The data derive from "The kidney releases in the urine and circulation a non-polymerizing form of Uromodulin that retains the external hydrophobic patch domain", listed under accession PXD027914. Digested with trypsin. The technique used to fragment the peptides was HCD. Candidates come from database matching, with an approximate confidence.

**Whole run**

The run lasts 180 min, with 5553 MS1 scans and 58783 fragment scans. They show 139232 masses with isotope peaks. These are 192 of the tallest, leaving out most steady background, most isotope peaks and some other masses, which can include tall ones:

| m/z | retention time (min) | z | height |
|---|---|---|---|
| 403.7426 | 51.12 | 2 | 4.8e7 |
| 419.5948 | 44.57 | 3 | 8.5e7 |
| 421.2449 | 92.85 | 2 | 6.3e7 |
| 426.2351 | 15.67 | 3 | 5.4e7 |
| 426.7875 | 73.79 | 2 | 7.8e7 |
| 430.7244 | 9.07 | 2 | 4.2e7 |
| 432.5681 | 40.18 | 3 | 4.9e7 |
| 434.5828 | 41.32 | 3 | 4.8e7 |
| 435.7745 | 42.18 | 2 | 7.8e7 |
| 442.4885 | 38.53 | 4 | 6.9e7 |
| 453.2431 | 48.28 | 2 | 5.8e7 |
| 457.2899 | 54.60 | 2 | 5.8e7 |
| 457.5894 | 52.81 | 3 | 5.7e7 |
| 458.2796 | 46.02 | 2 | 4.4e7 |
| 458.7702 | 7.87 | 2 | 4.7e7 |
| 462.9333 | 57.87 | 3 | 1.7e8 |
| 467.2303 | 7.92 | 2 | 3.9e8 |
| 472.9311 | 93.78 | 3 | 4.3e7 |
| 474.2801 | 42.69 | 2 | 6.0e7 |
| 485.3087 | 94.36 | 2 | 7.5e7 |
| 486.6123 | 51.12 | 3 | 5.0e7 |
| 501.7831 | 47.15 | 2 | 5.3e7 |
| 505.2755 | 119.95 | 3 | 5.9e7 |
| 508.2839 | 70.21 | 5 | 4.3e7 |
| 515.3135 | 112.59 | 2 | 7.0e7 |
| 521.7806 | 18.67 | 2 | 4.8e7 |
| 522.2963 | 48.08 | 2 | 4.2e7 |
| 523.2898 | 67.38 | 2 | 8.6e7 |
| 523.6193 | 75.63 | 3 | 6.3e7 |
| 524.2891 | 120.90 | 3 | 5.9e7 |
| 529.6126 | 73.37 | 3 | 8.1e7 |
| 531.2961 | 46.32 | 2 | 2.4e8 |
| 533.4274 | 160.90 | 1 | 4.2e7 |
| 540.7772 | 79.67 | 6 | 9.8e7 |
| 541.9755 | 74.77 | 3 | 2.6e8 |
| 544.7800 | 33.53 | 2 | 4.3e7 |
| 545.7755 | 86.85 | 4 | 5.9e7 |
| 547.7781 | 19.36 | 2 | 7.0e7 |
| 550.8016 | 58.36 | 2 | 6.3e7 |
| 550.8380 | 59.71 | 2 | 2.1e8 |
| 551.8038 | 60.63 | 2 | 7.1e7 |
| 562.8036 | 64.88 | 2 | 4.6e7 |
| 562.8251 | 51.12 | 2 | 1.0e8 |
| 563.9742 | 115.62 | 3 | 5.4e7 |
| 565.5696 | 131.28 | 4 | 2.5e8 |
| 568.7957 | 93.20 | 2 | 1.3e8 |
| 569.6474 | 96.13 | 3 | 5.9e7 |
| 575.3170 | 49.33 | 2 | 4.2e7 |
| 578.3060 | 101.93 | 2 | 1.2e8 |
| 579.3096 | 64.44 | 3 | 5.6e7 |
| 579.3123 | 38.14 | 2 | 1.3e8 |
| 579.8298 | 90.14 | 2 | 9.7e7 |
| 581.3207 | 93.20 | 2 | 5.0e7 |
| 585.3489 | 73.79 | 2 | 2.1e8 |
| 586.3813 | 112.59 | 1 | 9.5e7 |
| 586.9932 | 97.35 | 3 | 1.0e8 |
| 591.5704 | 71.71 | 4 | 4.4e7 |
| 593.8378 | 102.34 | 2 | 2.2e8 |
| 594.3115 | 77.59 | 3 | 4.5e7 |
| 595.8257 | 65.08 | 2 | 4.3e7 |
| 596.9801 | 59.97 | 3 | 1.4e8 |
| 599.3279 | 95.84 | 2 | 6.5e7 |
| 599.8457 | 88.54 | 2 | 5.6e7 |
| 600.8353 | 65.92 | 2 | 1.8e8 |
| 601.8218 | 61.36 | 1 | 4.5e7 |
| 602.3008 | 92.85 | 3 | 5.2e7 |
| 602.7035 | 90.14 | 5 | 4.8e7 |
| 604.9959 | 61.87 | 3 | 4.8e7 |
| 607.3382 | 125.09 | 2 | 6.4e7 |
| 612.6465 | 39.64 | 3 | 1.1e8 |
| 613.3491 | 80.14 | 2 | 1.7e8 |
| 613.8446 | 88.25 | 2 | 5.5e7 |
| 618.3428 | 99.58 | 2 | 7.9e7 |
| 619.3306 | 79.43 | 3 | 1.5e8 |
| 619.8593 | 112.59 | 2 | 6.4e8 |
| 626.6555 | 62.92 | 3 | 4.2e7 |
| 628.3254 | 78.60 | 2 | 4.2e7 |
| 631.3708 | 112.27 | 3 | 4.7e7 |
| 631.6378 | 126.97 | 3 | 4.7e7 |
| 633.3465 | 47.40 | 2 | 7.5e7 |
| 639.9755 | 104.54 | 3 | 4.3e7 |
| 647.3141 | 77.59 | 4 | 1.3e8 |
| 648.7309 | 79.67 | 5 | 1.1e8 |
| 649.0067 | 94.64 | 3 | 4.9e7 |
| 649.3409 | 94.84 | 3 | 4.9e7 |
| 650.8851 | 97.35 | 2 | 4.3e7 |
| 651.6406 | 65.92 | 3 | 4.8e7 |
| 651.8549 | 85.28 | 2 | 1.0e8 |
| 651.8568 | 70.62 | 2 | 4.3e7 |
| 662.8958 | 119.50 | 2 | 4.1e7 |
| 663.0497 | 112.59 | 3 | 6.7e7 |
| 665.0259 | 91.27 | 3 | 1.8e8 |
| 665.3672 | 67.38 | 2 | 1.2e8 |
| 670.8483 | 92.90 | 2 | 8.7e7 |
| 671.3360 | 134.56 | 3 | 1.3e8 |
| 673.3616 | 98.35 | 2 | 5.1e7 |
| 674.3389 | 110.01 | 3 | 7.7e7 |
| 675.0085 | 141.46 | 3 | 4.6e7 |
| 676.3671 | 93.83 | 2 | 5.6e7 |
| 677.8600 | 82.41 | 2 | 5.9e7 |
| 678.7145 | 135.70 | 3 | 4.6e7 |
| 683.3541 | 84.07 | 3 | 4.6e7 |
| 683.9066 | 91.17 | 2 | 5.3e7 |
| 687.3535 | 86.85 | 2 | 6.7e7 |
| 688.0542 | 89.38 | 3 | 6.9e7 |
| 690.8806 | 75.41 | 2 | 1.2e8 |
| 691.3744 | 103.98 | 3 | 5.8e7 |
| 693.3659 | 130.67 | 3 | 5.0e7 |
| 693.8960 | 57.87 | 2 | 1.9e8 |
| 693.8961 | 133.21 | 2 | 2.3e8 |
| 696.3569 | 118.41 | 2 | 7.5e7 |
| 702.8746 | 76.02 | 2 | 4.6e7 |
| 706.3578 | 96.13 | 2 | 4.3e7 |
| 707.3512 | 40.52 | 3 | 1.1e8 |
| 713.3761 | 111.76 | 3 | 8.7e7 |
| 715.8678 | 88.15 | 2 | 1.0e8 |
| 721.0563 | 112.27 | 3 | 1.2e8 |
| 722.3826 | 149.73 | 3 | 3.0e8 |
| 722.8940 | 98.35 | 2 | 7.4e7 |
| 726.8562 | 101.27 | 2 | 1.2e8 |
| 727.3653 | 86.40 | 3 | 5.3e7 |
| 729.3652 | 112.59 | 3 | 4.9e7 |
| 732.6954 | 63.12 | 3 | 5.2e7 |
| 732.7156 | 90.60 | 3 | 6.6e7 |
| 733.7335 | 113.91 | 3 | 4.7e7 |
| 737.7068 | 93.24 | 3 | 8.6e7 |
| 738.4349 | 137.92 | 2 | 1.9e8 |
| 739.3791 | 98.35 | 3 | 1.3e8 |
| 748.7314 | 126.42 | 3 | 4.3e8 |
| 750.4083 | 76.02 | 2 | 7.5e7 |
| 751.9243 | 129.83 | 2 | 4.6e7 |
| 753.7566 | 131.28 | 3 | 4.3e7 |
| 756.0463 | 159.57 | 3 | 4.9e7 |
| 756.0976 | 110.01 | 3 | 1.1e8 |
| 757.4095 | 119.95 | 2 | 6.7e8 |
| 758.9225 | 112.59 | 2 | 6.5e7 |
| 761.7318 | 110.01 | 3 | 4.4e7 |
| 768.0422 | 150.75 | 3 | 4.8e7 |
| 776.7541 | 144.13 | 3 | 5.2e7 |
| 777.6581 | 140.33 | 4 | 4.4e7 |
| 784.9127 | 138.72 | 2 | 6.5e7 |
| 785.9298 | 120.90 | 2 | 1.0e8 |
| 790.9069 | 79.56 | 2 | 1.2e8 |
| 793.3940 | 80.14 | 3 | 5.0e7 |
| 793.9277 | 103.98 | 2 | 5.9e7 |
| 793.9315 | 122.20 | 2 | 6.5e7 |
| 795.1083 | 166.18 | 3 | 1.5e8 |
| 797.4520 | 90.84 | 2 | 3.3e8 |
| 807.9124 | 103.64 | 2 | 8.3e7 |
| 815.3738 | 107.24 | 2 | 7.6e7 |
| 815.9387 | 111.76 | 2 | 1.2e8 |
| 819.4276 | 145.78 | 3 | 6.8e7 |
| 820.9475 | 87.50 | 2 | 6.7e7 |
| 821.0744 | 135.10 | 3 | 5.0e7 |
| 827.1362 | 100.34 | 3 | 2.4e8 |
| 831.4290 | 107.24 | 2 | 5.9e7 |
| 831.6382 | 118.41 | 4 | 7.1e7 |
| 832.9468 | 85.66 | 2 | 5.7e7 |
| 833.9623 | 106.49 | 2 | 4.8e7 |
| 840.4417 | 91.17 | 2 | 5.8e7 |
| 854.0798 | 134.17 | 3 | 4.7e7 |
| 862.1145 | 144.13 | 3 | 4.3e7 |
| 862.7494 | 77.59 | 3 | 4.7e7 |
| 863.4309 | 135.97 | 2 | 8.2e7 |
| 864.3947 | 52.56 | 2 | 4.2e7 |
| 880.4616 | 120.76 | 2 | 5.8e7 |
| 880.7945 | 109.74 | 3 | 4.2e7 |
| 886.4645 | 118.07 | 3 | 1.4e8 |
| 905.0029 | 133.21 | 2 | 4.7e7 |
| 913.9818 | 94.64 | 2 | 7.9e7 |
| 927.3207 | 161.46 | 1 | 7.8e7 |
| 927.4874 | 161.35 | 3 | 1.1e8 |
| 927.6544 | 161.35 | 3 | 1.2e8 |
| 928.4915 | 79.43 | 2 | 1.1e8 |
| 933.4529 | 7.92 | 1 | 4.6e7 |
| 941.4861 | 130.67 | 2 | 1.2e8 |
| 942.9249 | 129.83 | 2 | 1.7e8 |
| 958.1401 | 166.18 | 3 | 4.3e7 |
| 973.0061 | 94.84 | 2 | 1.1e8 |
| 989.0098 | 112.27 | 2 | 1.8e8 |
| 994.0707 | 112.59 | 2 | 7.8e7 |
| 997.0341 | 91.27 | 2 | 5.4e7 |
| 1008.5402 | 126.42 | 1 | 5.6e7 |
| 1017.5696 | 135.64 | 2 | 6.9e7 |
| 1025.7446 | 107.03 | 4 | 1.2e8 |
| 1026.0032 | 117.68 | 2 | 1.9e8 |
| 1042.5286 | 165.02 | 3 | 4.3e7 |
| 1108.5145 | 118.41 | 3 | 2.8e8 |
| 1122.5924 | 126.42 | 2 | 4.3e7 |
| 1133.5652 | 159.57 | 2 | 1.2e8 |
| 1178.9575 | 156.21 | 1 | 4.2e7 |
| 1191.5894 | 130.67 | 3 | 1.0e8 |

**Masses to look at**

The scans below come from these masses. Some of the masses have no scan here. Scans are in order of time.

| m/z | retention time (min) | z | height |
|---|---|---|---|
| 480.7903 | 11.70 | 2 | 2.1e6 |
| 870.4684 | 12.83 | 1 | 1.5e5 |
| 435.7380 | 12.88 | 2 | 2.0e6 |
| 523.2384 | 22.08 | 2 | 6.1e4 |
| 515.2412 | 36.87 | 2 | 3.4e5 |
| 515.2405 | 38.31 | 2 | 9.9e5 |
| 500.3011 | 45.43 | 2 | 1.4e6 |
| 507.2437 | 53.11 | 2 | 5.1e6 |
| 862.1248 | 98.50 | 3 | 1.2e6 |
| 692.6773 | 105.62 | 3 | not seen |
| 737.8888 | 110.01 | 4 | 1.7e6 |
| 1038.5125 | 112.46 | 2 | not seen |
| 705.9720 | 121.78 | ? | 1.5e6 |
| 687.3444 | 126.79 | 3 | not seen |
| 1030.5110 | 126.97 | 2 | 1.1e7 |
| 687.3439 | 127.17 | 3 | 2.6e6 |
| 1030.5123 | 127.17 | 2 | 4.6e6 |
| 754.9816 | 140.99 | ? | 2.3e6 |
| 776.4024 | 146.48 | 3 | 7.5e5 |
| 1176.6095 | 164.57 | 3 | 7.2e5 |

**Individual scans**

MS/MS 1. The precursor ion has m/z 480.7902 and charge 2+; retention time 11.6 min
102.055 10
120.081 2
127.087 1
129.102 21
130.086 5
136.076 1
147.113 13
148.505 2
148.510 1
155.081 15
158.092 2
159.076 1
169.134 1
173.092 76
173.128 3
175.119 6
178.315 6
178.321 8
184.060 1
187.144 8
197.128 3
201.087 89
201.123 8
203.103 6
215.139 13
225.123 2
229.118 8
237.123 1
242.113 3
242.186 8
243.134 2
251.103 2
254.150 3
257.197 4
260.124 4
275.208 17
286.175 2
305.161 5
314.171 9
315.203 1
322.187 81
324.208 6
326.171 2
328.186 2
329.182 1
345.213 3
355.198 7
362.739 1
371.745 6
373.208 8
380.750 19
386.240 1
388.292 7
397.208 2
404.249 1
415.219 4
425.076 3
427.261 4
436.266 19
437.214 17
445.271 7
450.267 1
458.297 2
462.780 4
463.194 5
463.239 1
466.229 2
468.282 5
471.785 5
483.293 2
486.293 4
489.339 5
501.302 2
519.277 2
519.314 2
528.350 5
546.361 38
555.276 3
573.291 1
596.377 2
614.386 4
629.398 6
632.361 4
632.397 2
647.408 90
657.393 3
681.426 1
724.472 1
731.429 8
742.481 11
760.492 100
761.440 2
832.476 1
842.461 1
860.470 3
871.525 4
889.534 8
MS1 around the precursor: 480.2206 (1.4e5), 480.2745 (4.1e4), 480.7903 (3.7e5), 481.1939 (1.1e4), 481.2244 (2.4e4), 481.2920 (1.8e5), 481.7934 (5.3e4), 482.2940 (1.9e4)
Interpretation: AELTGTLKK
Confidence: 99%
Competing matches: none close
Marked peaks: 147.11 [y1]; 275.21 [y2]; 388.29 [y3]; 489.34 [y4]; 546.36 [y5]; 647.41 [y6]; 324.21 [y6^2]; 760.49 [y7]; 380.75 [y7^2]; 889.53 [y8]; 445.27 [y8^2]; 201.09 [b2]; 314.17 [b3]; 415.22 [b4]; 573.29 [b6]; 129.10 [y1-18]; 130.09 [y1-17]; 257.20 [y2-18]; 528.35 [y5-18]; 629.40 [y6-18]; 315.20 [y6-18^2]; 742.48 [y7-18]; 371.75 [y7-18^2]; 871.53 [y8-18]; 436.27 [y8-18^2]; 397.21 [b4-18]; 555.28 [b6-18]; 173.09 [a2]; 286.18 [a3]; 471.79 [precursor-18^2]; 159.08 [int TG]; 187.14 [int LT-28]; 197.13 [int LT-18]; 215.14 [int LT]; 225.12 [int EL-18]; 242.11 [int TGT-18]; 242.19 [int LK]; 243.13 [int EL]; 260.12 [int TGT]; 373.21 [int LTGT]; 102.06 [immonium E]

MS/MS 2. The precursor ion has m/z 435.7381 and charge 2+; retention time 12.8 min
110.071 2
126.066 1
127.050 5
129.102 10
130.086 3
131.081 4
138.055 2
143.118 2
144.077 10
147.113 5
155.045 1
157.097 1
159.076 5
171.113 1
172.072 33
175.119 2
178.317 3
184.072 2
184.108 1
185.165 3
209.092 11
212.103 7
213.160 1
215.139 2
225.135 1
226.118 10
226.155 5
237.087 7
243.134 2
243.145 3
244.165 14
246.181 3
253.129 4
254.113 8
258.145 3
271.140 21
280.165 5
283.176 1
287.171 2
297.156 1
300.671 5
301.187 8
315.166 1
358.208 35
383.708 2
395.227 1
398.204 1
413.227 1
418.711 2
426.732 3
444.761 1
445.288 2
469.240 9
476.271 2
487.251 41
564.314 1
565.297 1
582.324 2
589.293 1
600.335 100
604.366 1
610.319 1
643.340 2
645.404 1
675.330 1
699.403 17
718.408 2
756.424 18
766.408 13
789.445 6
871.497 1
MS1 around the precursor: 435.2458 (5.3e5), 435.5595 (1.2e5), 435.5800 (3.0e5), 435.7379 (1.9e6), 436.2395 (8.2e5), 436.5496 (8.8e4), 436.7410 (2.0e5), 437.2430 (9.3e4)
Interpretation: NGVIEGGPK
Confidence: 99%
Competing matches: none close
Marked peaks: 147.11 [y1]; 244.17 [y2]; 301.19 [y3]; 358.21 [y4]; 487.25 [y5]; 600.34 [y6]; 300.67 [y6^2]; 699.40 [y7]; 756.42 [y8]; 172.07 [b2]; 271.14 [b3]; 129.10 [y1-18]; 130.09 [y1-17]; 226.16 [y2-18]; 283.18 [y3-18]; 469.24 [y5-18]; 582.32 [y6-18]; 155.05 [b2-17]; 253.13 [b3-18]; 254.11 [b3-17]; 144.08 [a2]; 243.15 [a3]; 426.73 [precursor-18^2]; 157.10 [int GV]; 185.17 [int VI-28]; 212.10 [int GGP]; 213.16 [int VI]; 215.14 [int IE-28]; 243.13 [int IE]
Another precursor seems to contribute: TGSGLVANKTEVK (3+), giving 159.08 [b2]; 246.18 [y2]; 476.27 [y4]; 604.37 [y5]; 718.41 [y6]; 789.45 [y7]

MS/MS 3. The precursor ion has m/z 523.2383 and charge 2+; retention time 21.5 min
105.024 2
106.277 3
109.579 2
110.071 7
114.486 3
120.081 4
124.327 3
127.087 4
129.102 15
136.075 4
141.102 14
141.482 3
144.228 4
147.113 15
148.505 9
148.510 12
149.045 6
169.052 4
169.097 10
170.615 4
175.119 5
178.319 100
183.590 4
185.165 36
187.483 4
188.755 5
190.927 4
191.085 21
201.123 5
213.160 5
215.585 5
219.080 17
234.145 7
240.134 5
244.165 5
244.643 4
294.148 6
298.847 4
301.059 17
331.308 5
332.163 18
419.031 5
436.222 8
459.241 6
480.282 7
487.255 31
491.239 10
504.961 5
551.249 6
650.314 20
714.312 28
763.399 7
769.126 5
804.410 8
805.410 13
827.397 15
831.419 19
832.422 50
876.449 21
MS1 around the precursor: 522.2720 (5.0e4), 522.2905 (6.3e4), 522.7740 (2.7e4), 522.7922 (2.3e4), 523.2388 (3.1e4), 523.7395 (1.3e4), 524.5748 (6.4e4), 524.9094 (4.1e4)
Interpretation: M(ox)AIYDAAM(ox)K
Confidence: 85%
Competing matches: M(ox)AIYDASMK [10%]
More than one peptide fits the precursor and some of the fragments.
Marked peaks (first sequence): 147.11 [y1]; 294.15 [y2]; 436.22 [y4]; 551.25 [y5]; 714.31 [y6]; 827.40 [y7]; 219.08 [b2]; 332.16 [b3]; 129.10 [y1-18]; 650.31 [y6-64]; 763.40 [y7-64]; 191.09 [a2]; 491.24 [precursor-64^2]; 136.08 [immonium Y]

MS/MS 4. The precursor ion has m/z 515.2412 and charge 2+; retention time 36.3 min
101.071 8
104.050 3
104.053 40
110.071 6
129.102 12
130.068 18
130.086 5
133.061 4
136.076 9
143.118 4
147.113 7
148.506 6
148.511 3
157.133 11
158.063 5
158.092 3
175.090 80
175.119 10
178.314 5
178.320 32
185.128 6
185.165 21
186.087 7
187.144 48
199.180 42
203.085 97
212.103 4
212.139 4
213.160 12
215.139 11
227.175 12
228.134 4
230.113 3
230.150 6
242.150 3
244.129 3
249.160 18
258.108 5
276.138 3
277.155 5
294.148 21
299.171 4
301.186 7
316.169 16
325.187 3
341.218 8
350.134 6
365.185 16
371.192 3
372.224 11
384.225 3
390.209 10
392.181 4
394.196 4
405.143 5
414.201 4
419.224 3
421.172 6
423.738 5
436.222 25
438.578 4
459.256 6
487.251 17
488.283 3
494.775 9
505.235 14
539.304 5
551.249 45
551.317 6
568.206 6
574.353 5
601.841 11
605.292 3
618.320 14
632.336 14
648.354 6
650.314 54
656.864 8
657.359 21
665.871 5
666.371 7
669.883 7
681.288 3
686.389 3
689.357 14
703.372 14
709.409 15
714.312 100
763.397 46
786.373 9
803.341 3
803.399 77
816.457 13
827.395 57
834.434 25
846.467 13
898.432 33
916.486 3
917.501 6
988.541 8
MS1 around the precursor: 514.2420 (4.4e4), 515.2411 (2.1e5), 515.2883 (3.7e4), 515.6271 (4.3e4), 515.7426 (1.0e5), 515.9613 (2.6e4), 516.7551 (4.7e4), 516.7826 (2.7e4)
Against scan 3, this peptide measures about 15.99 Da lighter. Shared peaks include scan 3's y1, y2, y4, y5, y6 and y7. Shifted by that mass: scan 3's b2 to 203.09, b3 to 316.17.
Interpretation: MAIYDAAM(ox)K
Confidence: 98%
Competing matches: none close
Marked peaks: 147.11 [y1]; 294.15 [y2]; 365.19 [y3]; 436.22 [y4]; 551.25 [y5]; 714.31 [y6]; 827.40 [y7]; 414.20 [y7^2]; 898.43 [y8]; 203.09 [b2]; 316.17 [b3]; 129.10 [y1-18]; 130.09 [y1-17]; 230.15 [y2-64]; 276.14 [y2-18]; 301.19 [y3-64]; 372.22 [y4-64]; 487.25 [y5-64]; 650.31 [y6-64]; 763.40 [y7-64]; 834.43 [y8-64]; 175.09 [a2]; 258.11 [int DAA]; 350.13 [int YDA]; 392.18 [int IYD]; 405.14 [int DAAM(ox)]; 421.17 [int YDAA]; 104.05 [immonium M]; 136.08 [immonium Y]

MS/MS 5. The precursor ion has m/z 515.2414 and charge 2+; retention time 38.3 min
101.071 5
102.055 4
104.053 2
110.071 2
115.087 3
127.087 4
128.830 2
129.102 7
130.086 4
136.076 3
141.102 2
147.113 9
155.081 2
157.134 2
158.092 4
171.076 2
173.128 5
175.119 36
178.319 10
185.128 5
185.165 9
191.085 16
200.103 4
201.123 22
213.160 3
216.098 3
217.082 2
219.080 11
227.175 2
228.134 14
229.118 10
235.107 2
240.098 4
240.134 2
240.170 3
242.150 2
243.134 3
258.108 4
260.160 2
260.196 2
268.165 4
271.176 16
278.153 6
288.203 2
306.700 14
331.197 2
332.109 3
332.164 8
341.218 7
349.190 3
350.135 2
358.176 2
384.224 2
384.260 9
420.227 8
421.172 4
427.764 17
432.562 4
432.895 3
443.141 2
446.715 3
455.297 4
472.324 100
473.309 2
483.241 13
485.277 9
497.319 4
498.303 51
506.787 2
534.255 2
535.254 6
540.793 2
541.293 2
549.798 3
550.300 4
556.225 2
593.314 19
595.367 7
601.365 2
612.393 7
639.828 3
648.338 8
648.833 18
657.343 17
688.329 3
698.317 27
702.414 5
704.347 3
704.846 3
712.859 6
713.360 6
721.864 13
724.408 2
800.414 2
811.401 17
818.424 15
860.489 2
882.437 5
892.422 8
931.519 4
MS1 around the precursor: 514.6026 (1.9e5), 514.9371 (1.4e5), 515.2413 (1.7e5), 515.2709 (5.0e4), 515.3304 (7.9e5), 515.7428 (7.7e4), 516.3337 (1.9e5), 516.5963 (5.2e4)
Compared with scan 3, this peptide measures about 15.99 Da lighter. Recurring here: scan 3's b2, b3 and y1. Shifted by that mass: that scan's y2 to 278.15, y4 to 420.23, y5 to 535.25, y6 to 698.32, y7 to 811.40.
Interpretation: M(ox)AIYDAAMK
Confidence: 99%
Competing matches: none close
Marked peaks: 147.11 [y1]; 278.15 [y2]; 349.19 [y3]; 420.23 [y4]; 535.25 [y5]; 698.32 [y6]; 811.40 [y7]; 882.44 [y8]; 219.08 [b2]; 332.16 [b3]; 129.10 [y1-18]; 130.09 [y1-17]; 155.08 [b2-64]; 268.17 [b3-64]; 688.33 [b7-64]; 191.09 [a2]; 483.24 [precursor-64^2]; 104.05 [immonium M]; 136.08 [immonium Y]

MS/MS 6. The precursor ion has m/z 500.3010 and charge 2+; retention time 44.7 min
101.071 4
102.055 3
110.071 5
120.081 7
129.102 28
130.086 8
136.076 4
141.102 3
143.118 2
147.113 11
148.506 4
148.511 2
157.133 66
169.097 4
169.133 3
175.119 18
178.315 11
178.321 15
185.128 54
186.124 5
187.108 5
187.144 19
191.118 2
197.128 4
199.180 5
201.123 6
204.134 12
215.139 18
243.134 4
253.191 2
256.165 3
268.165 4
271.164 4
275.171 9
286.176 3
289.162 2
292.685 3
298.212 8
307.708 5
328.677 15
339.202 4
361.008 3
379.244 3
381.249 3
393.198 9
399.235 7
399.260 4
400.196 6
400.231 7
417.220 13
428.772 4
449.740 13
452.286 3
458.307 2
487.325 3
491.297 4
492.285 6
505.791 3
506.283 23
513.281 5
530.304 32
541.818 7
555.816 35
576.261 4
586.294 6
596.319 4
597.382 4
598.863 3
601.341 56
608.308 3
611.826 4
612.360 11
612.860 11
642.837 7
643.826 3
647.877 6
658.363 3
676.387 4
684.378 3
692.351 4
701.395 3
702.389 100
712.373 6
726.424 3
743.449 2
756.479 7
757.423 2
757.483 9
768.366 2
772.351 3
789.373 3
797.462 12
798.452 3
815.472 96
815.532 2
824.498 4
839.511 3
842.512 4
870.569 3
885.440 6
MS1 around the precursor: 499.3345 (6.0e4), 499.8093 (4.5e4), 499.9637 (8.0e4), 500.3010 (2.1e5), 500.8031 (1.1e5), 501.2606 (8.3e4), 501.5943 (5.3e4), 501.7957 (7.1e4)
Interpretation: AILTAIQNR
Confidence: 99%
Competing matches: none close
Marked peaks: 175.12 [y1]; 289.16 [y2]; 417.22 [y3]; 530.30 [y4]; 601.34 [y5]; 702.39 [y6]; 815.47 [y7]; 185.13 [b2]; 298.21 [b3]; 399.26 [b4]; 400.20 [y3-17]; 513.28 [y4-17]; 684.38 [y6-18]; 797.46 [y7-18]; 798.45 [y7-17]; 399.24 [y7-18^2]; 381.25 [b4-18]; 452.29 [b5-18]; 157.13 [a2]; 491.30 [precursor-18^2]; 187.14 [int LT-28]; 197.13 [int LT-18]; 215.14 [int LT]; 268.17 [int LTA-18]; 286.18 [int LTA]; 101.07 [immonium Q]

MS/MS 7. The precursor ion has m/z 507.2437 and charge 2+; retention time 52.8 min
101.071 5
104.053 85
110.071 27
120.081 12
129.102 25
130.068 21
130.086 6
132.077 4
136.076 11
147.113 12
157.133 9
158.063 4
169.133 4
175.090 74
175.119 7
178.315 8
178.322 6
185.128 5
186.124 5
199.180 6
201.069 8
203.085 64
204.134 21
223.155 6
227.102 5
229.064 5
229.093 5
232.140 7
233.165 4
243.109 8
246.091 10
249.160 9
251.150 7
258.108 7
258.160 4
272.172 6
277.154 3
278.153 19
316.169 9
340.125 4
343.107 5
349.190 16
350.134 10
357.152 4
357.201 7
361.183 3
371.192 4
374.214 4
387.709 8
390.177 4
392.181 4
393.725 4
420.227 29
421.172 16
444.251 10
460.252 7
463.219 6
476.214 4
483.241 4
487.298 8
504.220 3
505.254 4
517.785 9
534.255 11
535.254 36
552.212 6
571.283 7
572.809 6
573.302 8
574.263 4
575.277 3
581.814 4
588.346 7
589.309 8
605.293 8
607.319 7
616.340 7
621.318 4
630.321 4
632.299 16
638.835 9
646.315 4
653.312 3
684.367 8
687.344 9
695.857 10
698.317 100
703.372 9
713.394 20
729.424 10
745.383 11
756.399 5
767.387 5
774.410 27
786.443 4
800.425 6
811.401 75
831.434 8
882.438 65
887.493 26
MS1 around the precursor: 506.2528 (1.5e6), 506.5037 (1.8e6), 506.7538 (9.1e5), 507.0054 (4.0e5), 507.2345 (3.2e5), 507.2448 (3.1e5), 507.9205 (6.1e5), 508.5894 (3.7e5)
Compared with scan 4, the neutral mass is about 16.00 Da lighter. The peaks in common include that scan's b2, b3 and y1. Shifted by that mass: that scan's y2 to 278.15, y3 to 349.19, y4 to 420.23, y5 to 535.25, y6 to 698.32.
Interpretation: MAIYDAAMK
Confidence: 99%
Competing matches: none close
Marked peaks: 147.11 [y1]; 278.15 [y2]; 349.19 [y3]; 420.23 [y4]; 535.25 [y5]; 698.32 [y6]; 811.40 [y7]; 882.44 [y8]; 203.09 [b2]; 316.17 [b3]; 129.10 [y1-18]; 130.09 [y1-17]; 175.09 [a2]; 157.13 [int AI-28]; 185.13 [int AI]; 249.16 [int IY-28]; 258.11 [int DAA]; 277.15 [int IY]; 350.13 [int YDA]; 392.18 [int IYD]; 421.17 [int YDAA]; 463.22 [int AIYD]; 104.05 [immonium M]; 136.08 [immonium Y]
Another precursor seems to contribute: EKANHSEVMHIIGDVEGR (4+), giving 175.12 [y1]; 232.14 [y2]; 361.18 [y3]; 460.25 [y4]; 575.28 [y5]; 632.30 [y6]; 745.38 [y7]

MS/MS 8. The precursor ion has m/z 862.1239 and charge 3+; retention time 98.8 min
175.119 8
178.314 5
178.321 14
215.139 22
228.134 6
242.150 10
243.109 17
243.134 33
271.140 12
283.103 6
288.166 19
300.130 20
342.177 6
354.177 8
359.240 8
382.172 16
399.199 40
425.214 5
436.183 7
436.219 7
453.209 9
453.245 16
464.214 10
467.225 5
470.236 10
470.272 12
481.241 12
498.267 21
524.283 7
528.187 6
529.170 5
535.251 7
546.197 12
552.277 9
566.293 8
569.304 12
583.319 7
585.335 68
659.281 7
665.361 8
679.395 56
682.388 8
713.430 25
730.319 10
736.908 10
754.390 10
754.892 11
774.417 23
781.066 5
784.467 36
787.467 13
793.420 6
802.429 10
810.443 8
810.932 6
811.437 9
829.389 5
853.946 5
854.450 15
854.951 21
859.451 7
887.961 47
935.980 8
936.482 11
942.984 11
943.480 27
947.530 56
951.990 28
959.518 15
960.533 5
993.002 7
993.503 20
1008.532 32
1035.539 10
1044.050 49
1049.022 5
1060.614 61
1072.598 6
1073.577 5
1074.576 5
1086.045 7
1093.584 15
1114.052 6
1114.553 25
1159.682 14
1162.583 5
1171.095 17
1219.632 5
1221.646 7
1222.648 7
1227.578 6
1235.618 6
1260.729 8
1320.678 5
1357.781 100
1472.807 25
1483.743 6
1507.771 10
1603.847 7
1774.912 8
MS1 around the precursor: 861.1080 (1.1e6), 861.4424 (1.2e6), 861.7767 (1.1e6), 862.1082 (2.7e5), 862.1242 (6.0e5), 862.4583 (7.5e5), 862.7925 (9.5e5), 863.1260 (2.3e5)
Interpretation: VGNQVALQGNMDPTVLYAKPEAIR
Confidence: 99%
Competing matches: none close
Marked peaks: 175.12 [y1]; 359.24 [y3]; 585.34 [y5]; 713.43 [y6]; 784.47 [y7]; 947.53 [y8]; 1060.61 [y9]; 1159.68 [y10]; 1260.73 [y11]; 1357.78 [y12]; 679.40 [y12^2]; 1472.81 [y13]; 736.91 [y13^2]; 1603.85 [y14]; 802.43 [y14^2]; 859.45 [y15^2]; 1774.91 [y16]; 887.96 [y16^2]; 951.99 [y17^2]; 1008.53 [y18^2]; 1044.05 [y19^2]; 1093.58 [y20^2]; 271.14 [b3]; 399.20 [b4]; 498.27 [b5]; 569.30 [b6]; 682.39 [b7]; 810.44 [b8]; 1227.58 [b12]; 470.27 [y4-18]; 942.98 [y17-18^2]; 943.48 [y17-17^2]; 1035.54 [y19-17^2]; 382.17 [b4-17]; 481.24 [b5-17]; 552.28 [b6-17]; 665.36 [b7-17]; 793.42 [b8-17]; 228.13 [int QV]; 242.15 [int LQ]; 243.11 [int NQ]; 300.13 [int GNQ]; 342.18 [int NQV]

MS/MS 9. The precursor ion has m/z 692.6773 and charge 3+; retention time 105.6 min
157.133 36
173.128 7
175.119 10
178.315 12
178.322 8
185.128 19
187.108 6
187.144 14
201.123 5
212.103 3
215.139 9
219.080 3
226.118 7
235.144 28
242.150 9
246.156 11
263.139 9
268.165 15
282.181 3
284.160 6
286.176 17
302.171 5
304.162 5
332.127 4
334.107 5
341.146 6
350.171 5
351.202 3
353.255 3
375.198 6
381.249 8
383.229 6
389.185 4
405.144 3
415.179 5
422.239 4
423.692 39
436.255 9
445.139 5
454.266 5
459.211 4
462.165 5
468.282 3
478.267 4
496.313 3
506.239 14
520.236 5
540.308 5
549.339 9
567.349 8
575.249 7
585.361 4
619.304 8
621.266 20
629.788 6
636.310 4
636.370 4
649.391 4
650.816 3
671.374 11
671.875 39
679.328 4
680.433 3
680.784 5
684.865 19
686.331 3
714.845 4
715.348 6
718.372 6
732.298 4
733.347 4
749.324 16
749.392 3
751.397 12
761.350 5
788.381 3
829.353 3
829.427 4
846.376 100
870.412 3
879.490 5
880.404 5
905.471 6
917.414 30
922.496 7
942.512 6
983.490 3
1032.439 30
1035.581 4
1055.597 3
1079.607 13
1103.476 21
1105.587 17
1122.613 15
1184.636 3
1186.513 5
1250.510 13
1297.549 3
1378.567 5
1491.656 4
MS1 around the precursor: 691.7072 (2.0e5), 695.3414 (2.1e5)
Interpretation: AITISVLQM(ox)ADAPQDMEAR
Confidence: 99%
Competing matches: none close
Marked peaks: 175.12 [y1]; 246.16 [y2]; 375.20 [y3]; 506.24 [y4]; 621.27 [y5]; 749.32 [y6]; 846.38 [y7]; 423.69 [y7^2]; 917.41 [y8]; 459.21 [y8^2]; 1032.44 [y9]; 1103.48 [y10]; 1250.51 [y11]; 1378.57 [y12]; 1491.66 [y13]; 185.13 [b2]; 286.18 [b3]; 585.36 [b6]; 732.30 [y6-17]; 829.35 [y7-17]; 415.18 [y7-17^2]; 1186.51 [y11-64]; 680.78 [y12-18^2]; 268.17 [b3-18]; 381.25 [b4-18]; 468.28 [b5-18]; 567.35 [b6-18]; 680.43 [b7-18]; 157.13 [a2]; 173.13 [int IS-28]; 187.11 [int SV]; 187.14 [int IT-28]; 201.12 [int IS]; 215.14 [int IT]; 219.08 [int M(ox)A]; 226.12 [int PQ]; 242.15 [int LQ]; 284.16 [int TIS-18]; 302.17 [int TIS]; 332.13 [int MEA]; 334.11 [int M(ox)AD]; 341.15 [int PQD]; 389.19 [int LQM(ox)]; 405.14 [int M(ox)ADA]; 462.17 [int QM(ox)AD]

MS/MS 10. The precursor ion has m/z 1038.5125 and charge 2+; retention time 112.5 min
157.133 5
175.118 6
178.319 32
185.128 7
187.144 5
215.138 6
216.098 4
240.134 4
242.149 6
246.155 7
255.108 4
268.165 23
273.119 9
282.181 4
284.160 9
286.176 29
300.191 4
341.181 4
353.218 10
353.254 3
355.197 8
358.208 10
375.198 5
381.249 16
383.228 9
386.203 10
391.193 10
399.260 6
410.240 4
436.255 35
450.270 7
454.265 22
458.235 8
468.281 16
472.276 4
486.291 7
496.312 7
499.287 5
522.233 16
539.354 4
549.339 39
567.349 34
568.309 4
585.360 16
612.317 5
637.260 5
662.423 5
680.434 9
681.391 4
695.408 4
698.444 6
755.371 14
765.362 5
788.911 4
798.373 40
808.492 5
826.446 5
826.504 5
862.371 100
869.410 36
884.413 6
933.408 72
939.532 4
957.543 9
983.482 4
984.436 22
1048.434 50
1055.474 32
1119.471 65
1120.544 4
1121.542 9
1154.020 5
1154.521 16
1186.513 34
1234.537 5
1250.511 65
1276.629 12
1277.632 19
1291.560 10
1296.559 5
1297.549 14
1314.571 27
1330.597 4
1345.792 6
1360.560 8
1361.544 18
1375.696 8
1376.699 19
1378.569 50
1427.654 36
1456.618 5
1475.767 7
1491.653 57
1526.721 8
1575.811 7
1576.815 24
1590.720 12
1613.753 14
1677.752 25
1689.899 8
The same neutral mass as scan 9, at another charge, but 7 min later. A modification may sit on another residue here, which would move the fragments between the two sites. Shared peaks include scan 9's b3, b6, y1, y2, y3, y11, y12 and y13.
Interpretation: AITISVLQMADAPQDM(ox)EAR
Confidence: 99%
Competing matches: none close
Marked peaks: 175.12 [y1]; 246.16 [y2]; 375.20 [y3]; 522.23 [y4]; 637.26 [y5]; 862.37 [y7]; 933.41 [y8]; 1048.43 [y9]; 1119.47 [y10]; 1250.51 [y11]; 1378.57 [y12]; 1491.65 [y13]; 1590.72 [y14]; 1677.75 [y15]; 185.13 [b2]; 286.18 [b3]; 399.26 [b4]; 486.29 [b5]; 585.36 [b6]; 698.44 [b7]; 826.50 [b8]; 957.54 [b9]; 458.24 [y4-64]; 798.37 [y7-64]; 869.41 [y8-64]; 984.44 [y9-64]; 1055.47 [y10-64]; 1186.51 [y11-64]; 1314.57 [y12-64]; 1360.56 [y12-18]; 1361.54 [y12-17]; 1427.65 [y13-64]; 1526.72 [y14-64]; 1613.75 [y15-64]; 268.17 [b3-18]; 381.25 [b4-18]; 468.28 [b5-18]; 567.35 [b6-18]; 680.43 [b7-18]; 808.49 [b8-18]; 939.53 [b9-18]; 157.13 [a2]; 187.14 [int IT-28]; 215.14 [int IT]; 242.15 [int LQ]; 282.18 [int ISV-18]; 300.19 [int ISV]

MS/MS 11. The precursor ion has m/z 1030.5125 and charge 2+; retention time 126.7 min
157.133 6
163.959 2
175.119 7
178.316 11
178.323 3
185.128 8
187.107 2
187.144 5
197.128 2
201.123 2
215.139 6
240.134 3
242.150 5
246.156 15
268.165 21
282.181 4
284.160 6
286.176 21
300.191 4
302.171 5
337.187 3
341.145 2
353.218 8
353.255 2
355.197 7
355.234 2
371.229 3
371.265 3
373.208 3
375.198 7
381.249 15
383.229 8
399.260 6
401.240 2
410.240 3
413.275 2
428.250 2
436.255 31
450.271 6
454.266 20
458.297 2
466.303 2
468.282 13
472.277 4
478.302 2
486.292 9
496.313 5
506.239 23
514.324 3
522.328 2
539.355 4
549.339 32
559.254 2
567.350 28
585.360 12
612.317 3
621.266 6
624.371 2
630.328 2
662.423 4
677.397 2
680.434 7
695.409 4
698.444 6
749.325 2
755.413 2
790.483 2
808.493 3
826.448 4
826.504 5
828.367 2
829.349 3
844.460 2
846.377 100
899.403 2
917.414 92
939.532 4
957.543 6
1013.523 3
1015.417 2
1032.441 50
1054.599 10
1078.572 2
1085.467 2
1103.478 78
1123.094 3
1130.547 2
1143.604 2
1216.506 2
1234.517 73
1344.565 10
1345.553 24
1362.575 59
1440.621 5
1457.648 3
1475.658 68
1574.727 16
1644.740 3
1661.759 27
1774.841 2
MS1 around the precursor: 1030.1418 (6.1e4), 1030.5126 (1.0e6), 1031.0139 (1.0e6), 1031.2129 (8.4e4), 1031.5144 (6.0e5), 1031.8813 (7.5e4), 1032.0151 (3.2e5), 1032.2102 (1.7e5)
Compared with scan 9, this peptide measures about 16.00 Da lighter. Shared peaks include scan 9's y3, y4, y5, y6, y7, y8, y9 and y10. Moved by the same mass: scan 9's y11 to 1234.52, y12 to 1362.58, y13 to 1475.66.
Interpretation: AITISVLQMADAPQDMEAR
Confidence: 99%
Competing matches: none close
Marked peaks: 175.12 [y1]; 246.16 [y2]; 375.20 [y3]; 506.24 [y4]; 621.27 [y5]; 749.33 [y6]; 846.38 [y7]; 917.41 [y8]; 1032.44 [y9]; 1103.48 [y10]; 1234.52 [y11]; 1362.58 [y12]; 1475.66 [y13]; 1574.73 [y14]; 1661.76 [y15]; 1774.84 [y16]; 185.13 [b2]; 286.18 [b3]; 399.26 [b4]; 486.29 [b5]; 585.36 [b6]; 698.44 [b7]; 826.50 [b8]; 957.54 [b9]; 1143.60 [b11]; 828.37 [y7-18]; 829.35 [y7-17]; 899.40 [y8-18]; 1015.42 [y9-17]; 1085.47 [y10-18]; 1216.51 [y11-18]; 1344.57 [y12-18]; 1345.55 [y12-17]; 1457.65 [y13-18]; 1644.74 [y15-17]; 268.17 [b3-18]; 381.25 [b4-18]; 468.28 [b5-18]; 567.35 [b6-18]; 680.43 [b7-18]; 808.49 [b8-18]; 939.53 [b9-18]; 157.13 [a2]; 371.27 [a4]; 458.30 [a5]; 187.11 [int SV]; 187.14 [int IT-28]; 197.13 [int IT-18]; 201.12 [int IS]; 215.14 [int IT]; 242.15 [int LQ]; 282.18 [int ISV-18]; 284.16 [int TIS-18]; 300.19 [int ISV]; 302.17 [int TIS]; 341.15 [int PQD]; 401.24 [int TISV]; 413.28 [int ISVL]; 428.25 [int SVLQ]

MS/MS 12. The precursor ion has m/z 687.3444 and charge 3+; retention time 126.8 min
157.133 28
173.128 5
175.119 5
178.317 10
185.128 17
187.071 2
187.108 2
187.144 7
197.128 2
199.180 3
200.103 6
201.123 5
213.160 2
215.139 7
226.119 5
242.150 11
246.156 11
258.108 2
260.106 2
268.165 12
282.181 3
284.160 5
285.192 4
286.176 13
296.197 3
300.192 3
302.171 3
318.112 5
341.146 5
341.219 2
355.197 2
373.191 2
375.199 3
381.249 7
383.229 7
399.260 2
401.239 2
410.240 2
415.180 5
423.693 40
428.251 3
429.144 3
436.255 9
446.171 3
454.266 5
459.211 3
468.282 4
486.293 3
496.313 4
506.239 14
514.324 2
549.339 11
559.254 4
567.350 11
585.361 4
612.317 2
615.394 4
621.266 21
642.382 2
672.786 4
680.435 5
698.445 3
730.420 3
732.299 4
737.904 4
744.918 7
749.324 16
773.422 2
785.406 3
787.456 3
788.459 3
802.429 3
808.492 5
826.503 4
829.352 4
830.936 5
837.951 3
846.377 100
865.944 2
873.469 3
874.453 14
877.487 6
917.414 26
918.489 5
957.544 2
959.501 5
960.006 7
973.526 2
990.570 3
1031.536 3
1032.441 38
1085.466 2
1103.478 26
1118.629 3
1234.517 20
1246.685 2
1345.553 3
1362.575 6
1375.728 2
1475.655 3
The same neutral mass as scan 11, in a different charge state and at about the same time. The peaks in common include scan 11's y6, y7, y8, y9, y10, y11, y12 and y13.
Interpretation: AITISVLQMADAPQDMEAR
Confidence: 99%
Competing matches: none close
Marked peaks: 175.12 [y1]; 246.16 [y2]; 375.20 [y3]; 506.24 [y4]; 621.27 [y5]; 749.32 [y6]; 846.38 [y7]; 423.69 [y7^2]; 917.41 [y8]; 459.21 [y8^2]; 1032.44 [y9]; 1103.48 [y10]; 1234.52 [y11]; 1362.58 [y12]; 1475.66 [y13]; 185.13 [b2]; 286.18 [b3]; 399.26 [b4]; 486.29 [b5]; 585.36 [b6]; 698.45 [b7]; 826.50 [b8]; 957.54 [b9]; 732.30 [y6-17]; 829.35 [y7-17]; 415.18 [y7-17^2]; 1085.47 [y10-18]; 1345.55 [y12-17]; 672.79 [y12-18^2]; 268.17 [b3-18]; 381.25 [b4-18]; 468.28 [b5-18]; 567.35 [b6-18]; 680.44 [b7-18]; 808.49 [b8-18]; 157.13 [a2]; 173.13 [int IS-28]; 187.07 [int AD]; 187.11 [int SV]; 187.14 [int IT-28]; 197.13 [int IT-18]; 201.12 [int IS]; 213.16 [int VL]; 215.14 [int IT]; 226.12 [int PQ]; 242.15 [int LQ]; 258.11 [int ADA]; 260.11 [int QM]; 282.18 [int ISV-18]; 284.16 [int TIS-18]; 300.19 [int ISV]; 302.17 [int TIS]; 318.11 [int MAD]; 341.15 [int PQD]; 341.22 [int VLQ]; 373.19 [int LQM]; 401.24 [int TISV]; 428.25 [int SVLQ]; 446.17 [int QMAD]
Another precursor seems to contribute: AAGLSGEVEQQLFDALQRK (3+), giving 200.10 [b3]; 615.39 [y5]; 730.42 [y6]; 877.49 [y7]; 990.57 [y8]; 1118.63 [y9]; 1246.69 [y10]; 1375.73 [y11]

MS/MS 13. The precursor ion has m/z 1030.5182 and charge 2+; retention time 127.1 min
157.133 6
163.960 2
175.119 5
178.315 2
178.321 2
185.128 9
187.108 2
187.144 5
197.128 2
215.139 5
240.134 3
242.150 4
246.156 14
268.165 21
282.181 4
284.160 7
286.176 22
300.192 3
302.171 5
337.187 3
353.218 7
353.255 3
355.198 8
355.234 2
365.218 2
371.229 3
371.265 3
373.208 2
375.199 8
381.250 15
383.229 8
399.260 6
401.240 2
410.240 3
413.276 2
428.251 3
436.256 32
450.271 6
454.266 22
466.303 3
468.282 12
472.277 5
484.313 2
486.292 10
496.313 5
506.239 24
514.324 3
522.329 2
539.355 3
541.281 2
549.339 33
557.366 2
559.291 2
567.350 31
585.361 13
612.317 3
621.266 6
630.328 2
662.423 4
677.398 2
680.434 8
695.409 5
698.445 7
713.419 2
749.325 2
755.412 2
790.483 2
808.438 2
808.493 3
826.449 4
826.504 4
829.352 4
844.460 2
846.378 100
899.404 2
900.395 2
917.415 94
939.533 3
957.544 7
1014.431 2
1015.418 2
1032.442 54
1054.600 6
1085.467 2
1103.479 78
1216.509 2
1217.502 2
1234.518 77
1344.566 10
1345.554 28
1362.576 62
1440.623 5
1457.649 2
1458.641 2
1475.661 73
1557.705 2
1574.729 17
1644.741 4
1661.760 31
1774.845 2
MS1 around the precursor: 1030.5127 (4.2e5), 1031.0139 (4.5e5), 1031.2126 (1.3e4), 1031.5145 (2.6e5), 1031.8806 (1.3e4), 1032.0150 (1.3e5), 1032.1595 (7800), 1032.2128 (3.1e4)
Same neutral mass as scan 12, in a different charge state and at about the same time. Shared peaks include that scan's y6, y7, y8, y9, y10, y11, y12 and y13.
Interpretation: AITISVLQMADAPQDMEAR
Confidence: 90%
Competing matches: none close
Marked peaks: 175.12 [y1]; 246.16 [y2]; 375.20 [y3]; 506.24 [y4]; 621.27 [y5]; 749.33 [y6]; 846.38 [y7]; 917.42 [y8]; 1032.44 [y9]; 1103.48 [y10]; 1234.52 [y11]; 1362.58 [y12]; 1475.66 [y13]; 1574.73 [y14]; 1661.76 [y15]; 1774.85 [y16]; 185.13 [b2]; 286.18 [b3]; 399.26 [b4]; 486.29 [b5]; 585.36 [b6]; 698.45 [b7]; 826.50 [b8]; 957.54 [b9]; 829.35 [y7-17]; 899.40 [y8-18]; 900.40 [y8-17]; 1014.43 [y9-18]; 1015.42 [y9-17]; 1085.47 [y10-18]; 1216.51 [y11-18]; 1217.50 [y11-17]; 1344.57 [y12-18]; 1345.55 [y12-17]; 1457.65 [y13-18]; 1458.64 [y13-17]; 1557.71 [y14-17]; 1644.74 [y15-17]; 268.17 [b3-18]; 381.25 [b4-18]; 468.28 [b5-18]; 567.35 [b6-18]; 680.43 [b7-18]; 808.49 [b8-18]; 939.53 [b9-18]; 157.13 [a2]; 371.27 [a4]; 557.37 [a6]; 187.11 [int SV]; 187.14 [int IT-28]; 197.13 [int IT-18]; 215.14 [int IT]; 242.15 [int LQ]; 282.18 [int ISV-18]; 284.16 [int TIS-18]; 300.19 [int ISV]; 302.17 [int TIS]; 401.24 [int TISV]; 413.28 [int ISVL]; 428.25 [int SVLQ]

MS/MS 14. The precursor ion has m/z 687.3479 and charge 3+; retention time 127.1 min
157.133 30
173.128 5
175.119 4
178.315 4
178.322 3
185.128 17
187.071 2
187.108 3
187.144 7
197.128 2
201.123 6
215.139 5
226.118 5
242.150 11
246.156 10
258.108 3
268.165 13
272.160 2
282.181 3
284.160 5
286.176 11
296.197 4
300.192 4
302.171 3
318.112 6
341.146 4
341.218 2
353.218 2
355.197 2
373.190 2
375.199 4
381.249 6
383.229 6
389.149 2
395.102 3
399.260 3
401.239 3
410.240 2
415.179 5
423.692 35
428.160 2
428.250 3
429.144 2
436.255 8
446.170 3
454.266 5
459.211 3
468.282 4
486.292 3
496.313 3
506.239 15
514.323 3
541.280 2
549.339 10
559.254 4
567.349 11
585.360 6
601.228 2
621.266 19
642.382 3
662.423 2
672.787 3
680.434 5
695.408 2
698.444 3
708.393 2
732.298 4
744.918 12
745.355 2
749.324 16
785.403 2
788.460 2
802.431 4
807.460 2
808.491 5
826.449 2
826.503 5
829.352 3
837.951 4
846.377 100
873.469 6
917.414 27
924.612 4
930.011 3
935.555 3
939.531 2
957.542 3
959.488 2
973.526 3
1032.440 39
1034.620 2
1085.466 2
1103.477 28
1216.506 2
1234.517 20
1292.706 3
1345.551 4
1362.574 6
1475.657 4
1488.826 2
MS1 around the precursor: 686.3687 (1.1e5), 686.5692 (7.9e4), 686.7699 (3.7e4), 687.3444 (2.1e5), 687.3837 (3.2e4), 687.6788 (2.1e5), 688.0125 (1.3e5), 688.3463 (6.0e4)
Same neutral mass as scan 13, in a different charge state and at about the same time. Recurring here: scan 13's y6, y7, y8, y9, y10, y11, y12 and y13.
Interpretation: AITISVLQMADAPQDMEAR
Confidence: 90%
Competing matches: none close
Marked peaks: 175.12 [y1]; 246.16 [y2]; 375.20 [y3]; 506.24 [y4]; 621.27 [y5]; 749.32 [y6]; 846.38 [y7]; 423.69 [y7^2]; 917.41 [y8]; 459.21 [y8^2]; 1032.44 [y9]; 1103.48 [y10]; 1234.52 [y11]; 1362.57 [y12]; 1475.66 [y13]; 185.13 [b2]; 286.18 [b3]; 399.26 [b4]; 486.29 [b5]; 585.36 [b6]; 698.44 [b7]; 826.50 [b8]; 957.54 [b9]; 732.30 [y6-17]; 829.35 [y7-17]; 415.18 [y7-17^2]; 1085.47 [y10-18]; 1216.51 [y11-18]; 1345.55 [y12-17]; 672.79 [y12-18^2]; 268.17 [b3-18]; 381.25 [b4-18]; 468.28 [b5-18]; 567.35 [b6-18]; 680.43 [b7-18]; 808.49 [b8-18]; 939.53 [b9-18]; 157.13 [a2]; 173.13 [int IS-28]; 187.07 [int AD]; 187.11 [int SV]; 187.14 [int IT-28]; 197.13 [int IT-18]; 201.12 [int IS]; 215.14 [int IT]; 226.12 [int PQ]; 242.15 [int LQ]; 258.11 [int ADA]; 282.18 [int ISV-18]; 284.16 [int TIS-18]; 300.19 [int ISV]; 302.17 [int TIS]; 318.11 [int MAD]; 341.15 [int PQD]; 341.22 [int VLQ]; 373.19 [int LQM]; 389.15 [int MADA]; 401.24 [int TISV]; 428.25 [int SVLQ]; 446.17 [int QMAD]; 601.23 [int PQDME]

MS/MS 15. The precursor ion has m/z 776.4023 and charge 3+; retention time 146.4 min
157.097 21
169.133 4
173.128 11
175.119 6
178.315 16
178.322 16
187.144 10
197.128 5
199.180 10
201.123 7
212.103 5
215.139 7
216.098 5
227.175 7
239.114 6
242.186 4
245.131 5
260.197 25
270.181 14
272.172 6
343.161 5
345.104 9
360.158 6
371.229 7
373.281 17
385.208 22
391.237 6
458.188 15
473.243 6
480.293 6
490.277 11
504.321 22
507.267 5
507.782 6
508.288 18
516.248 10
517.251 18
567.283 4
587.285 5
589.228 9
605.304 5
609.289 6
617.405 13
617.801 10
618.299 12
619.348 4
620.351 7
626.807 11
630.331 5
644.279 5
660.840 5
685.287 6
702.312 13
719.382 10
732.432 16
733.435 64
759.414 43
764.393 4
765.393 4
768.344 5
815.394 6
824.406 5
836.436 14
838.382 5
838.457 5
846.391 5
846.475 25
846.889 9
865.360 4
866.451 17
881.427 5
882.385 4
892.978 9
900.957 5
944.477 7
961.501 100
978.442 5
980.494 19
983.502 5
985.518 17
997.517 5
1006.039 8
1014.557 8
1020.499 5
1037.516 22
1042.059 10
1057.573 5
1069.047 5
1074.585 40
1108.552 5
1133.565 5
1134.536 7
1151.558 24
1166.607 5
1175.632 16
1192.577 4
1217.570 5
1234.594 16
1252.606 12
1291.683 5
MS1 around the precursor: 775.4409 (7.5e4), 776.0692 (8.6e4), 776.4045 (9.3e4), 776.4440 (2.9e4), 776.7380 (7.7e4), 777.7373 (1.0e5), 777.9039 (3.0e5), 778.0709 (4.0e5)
Interpretation: no reliable match

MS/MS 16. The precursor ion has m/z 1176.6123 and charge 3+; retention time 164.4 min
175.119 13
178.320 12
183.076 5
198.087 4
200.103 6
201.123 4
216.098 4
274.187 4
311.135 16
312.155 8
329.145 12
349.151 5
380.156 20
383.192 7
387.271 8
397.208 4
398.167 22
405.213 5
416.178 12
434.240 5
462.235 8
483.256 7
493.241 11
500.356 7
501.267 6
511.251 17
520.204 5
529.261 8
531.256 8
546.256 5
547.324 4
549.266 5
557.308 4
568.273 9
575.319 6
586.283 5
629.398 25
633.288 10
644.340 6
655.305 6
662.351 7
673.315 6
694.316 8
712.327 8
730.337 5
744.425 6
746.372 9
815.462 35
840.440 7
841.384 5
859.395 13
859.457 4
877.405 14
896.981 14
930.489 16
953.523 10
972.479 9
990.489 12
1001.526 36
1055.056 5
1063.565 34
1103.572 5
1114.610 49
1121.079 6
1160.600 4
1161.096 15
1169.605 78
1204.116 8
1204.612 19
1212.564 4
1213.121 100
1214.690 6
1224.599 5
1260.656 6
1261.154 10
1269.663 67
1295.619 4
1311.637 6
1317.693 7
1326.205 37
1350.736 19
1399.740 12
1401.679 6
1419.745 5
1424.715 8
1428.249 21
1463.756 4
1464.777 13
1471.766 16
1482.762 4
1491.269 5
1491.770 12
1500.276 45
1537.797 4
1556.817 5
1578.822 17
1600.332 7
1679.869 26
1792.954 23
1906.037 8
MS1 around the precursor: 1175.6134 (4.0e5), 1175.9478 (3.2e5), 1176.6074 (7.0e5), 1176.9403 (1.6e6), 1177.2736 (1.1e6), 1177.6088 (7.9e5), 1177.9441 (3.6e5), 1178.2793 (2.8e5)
Interpretation: EAQSLGSGFIISPDGYILTNNHVIADADEILVR
Confidence: 75%
Competing matches: EAQSLGSGFIISPDGYILTNNHVIADADEIIVR [25%]
The sequence fits with Ile and with Leu.
Marked peaks (first sequence): 175.12 [y1]; 274.19 [y2]; 387.27 [y3]; 500.36 [y4]; 629.40 [y5]; 744.43 [y6]; 815.46 [y7]; 930.49 [y8]; 1001.53 [y9]; 501.27 [y9^2]; 1114.61 [y10]; 1350.74 [y12]; 1464.78 [y13]; 1578.82 [y14]; 1679.87 [y15]; 840.44 [y15^2]; 1792.95 [y16]; 896.98 [y16^2]; 1906.04 [y17]; 953.52 [y17^2]; 1063.57 [y19^2]; 1121.08 [y20^2]; 1169.61 [y21^2]; 1213.12 [y22^2]; 1269.66 [y23^2]; 1326.21 [y24^2]; 1399.74 [y25^2]; 1428.25 [y26^2]; 1471.77 [y27^2]; 1500.28 [y28^2]; 1556.82 [y29^2]; 1600.33 [y30^2]; 329.15 [b3]; 416.18 [b4]; 529.26 [b5]; 586.28 [b6]; 673.32 [b7]; 730.34 [b8]; 877.41 [b9]; 990.49 [b10]; 1103.57 [b11]; 1055.06 [y19-17^2]; 1160.60 [y21-18^2]; 1161.10 [y21-17^2]; 1204.12 [y22-18^2]; 1204.61 [y22-17^2]; 1260.66 [y23-18^2]; 1261.15 [y23-17^2]; 1317.69 [y24-17^2]; 1419.75 [y26-17^2]; 1491.27 [y28-18^2]; 1491.77 [y28-17^2]; 183.08 [b2-18]; 311.14 [b3-18]; 398.17 [b4-18]; 511.25 [b5-18]; 568.27 [b6-18]; 655.31 [b7-18]; 712.33 [b8-18]; 859.40 [b9-18]; 972.48 [b10-18]; 198.09 [int QS-18]; 200.10 [int AQ]; 201.12 [int SL]; 216.10 [int QS]; 349.15 [int GSGF]; 405.21 [int SGFI]; 546.26 [int PDGYI]

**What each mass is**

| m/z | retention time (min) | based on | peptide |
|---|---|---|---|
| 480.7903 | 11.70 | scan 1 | AELTGTLKK |
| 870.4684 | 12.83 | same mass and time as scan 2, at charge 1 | NGVIEGGPK |
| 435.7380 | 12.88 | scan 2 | NGVIEGGPK |
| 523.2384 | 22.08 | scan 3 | M(ox)AIYDAAM(ox)K |
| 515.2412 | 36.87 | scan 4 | MAIYDAAM(ox)K |
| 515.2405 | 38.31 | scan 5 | M(ox)AIYDAAMK |
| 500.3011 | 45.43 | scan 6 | AILTAIQNR |
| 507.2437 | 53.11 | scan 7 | MAIYDAAMK |
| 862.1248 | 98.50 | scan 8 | VGNQVALQGNMDPTVLYAKPEAIR |
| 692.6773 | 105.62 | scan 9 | AITISVLQM(ox)ADAPQDMEAR |
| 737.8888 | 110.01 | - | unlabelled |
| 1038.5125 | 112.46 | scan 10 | AITISVLQMADAPQDM(ox)EAR |
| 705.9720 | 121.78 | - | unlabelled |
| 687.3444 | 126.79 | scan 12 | AITISVLQMADAPQDMEAR |
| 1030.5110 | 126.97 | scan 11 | AITISVLQMADAPQDMEAR |
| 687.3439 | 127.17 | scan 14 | AITISVLQMADAPQDMEAR |
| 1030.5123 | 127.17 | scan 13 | AITISVLQMADAPQDMEAR |
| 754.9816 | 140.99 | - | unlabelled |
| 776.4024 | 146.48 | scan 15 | unlabelled |
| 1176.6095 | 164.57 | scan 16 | EAQSLGSGFIISPDGYILTNNHVIADADEILVR (I or L uncertain) |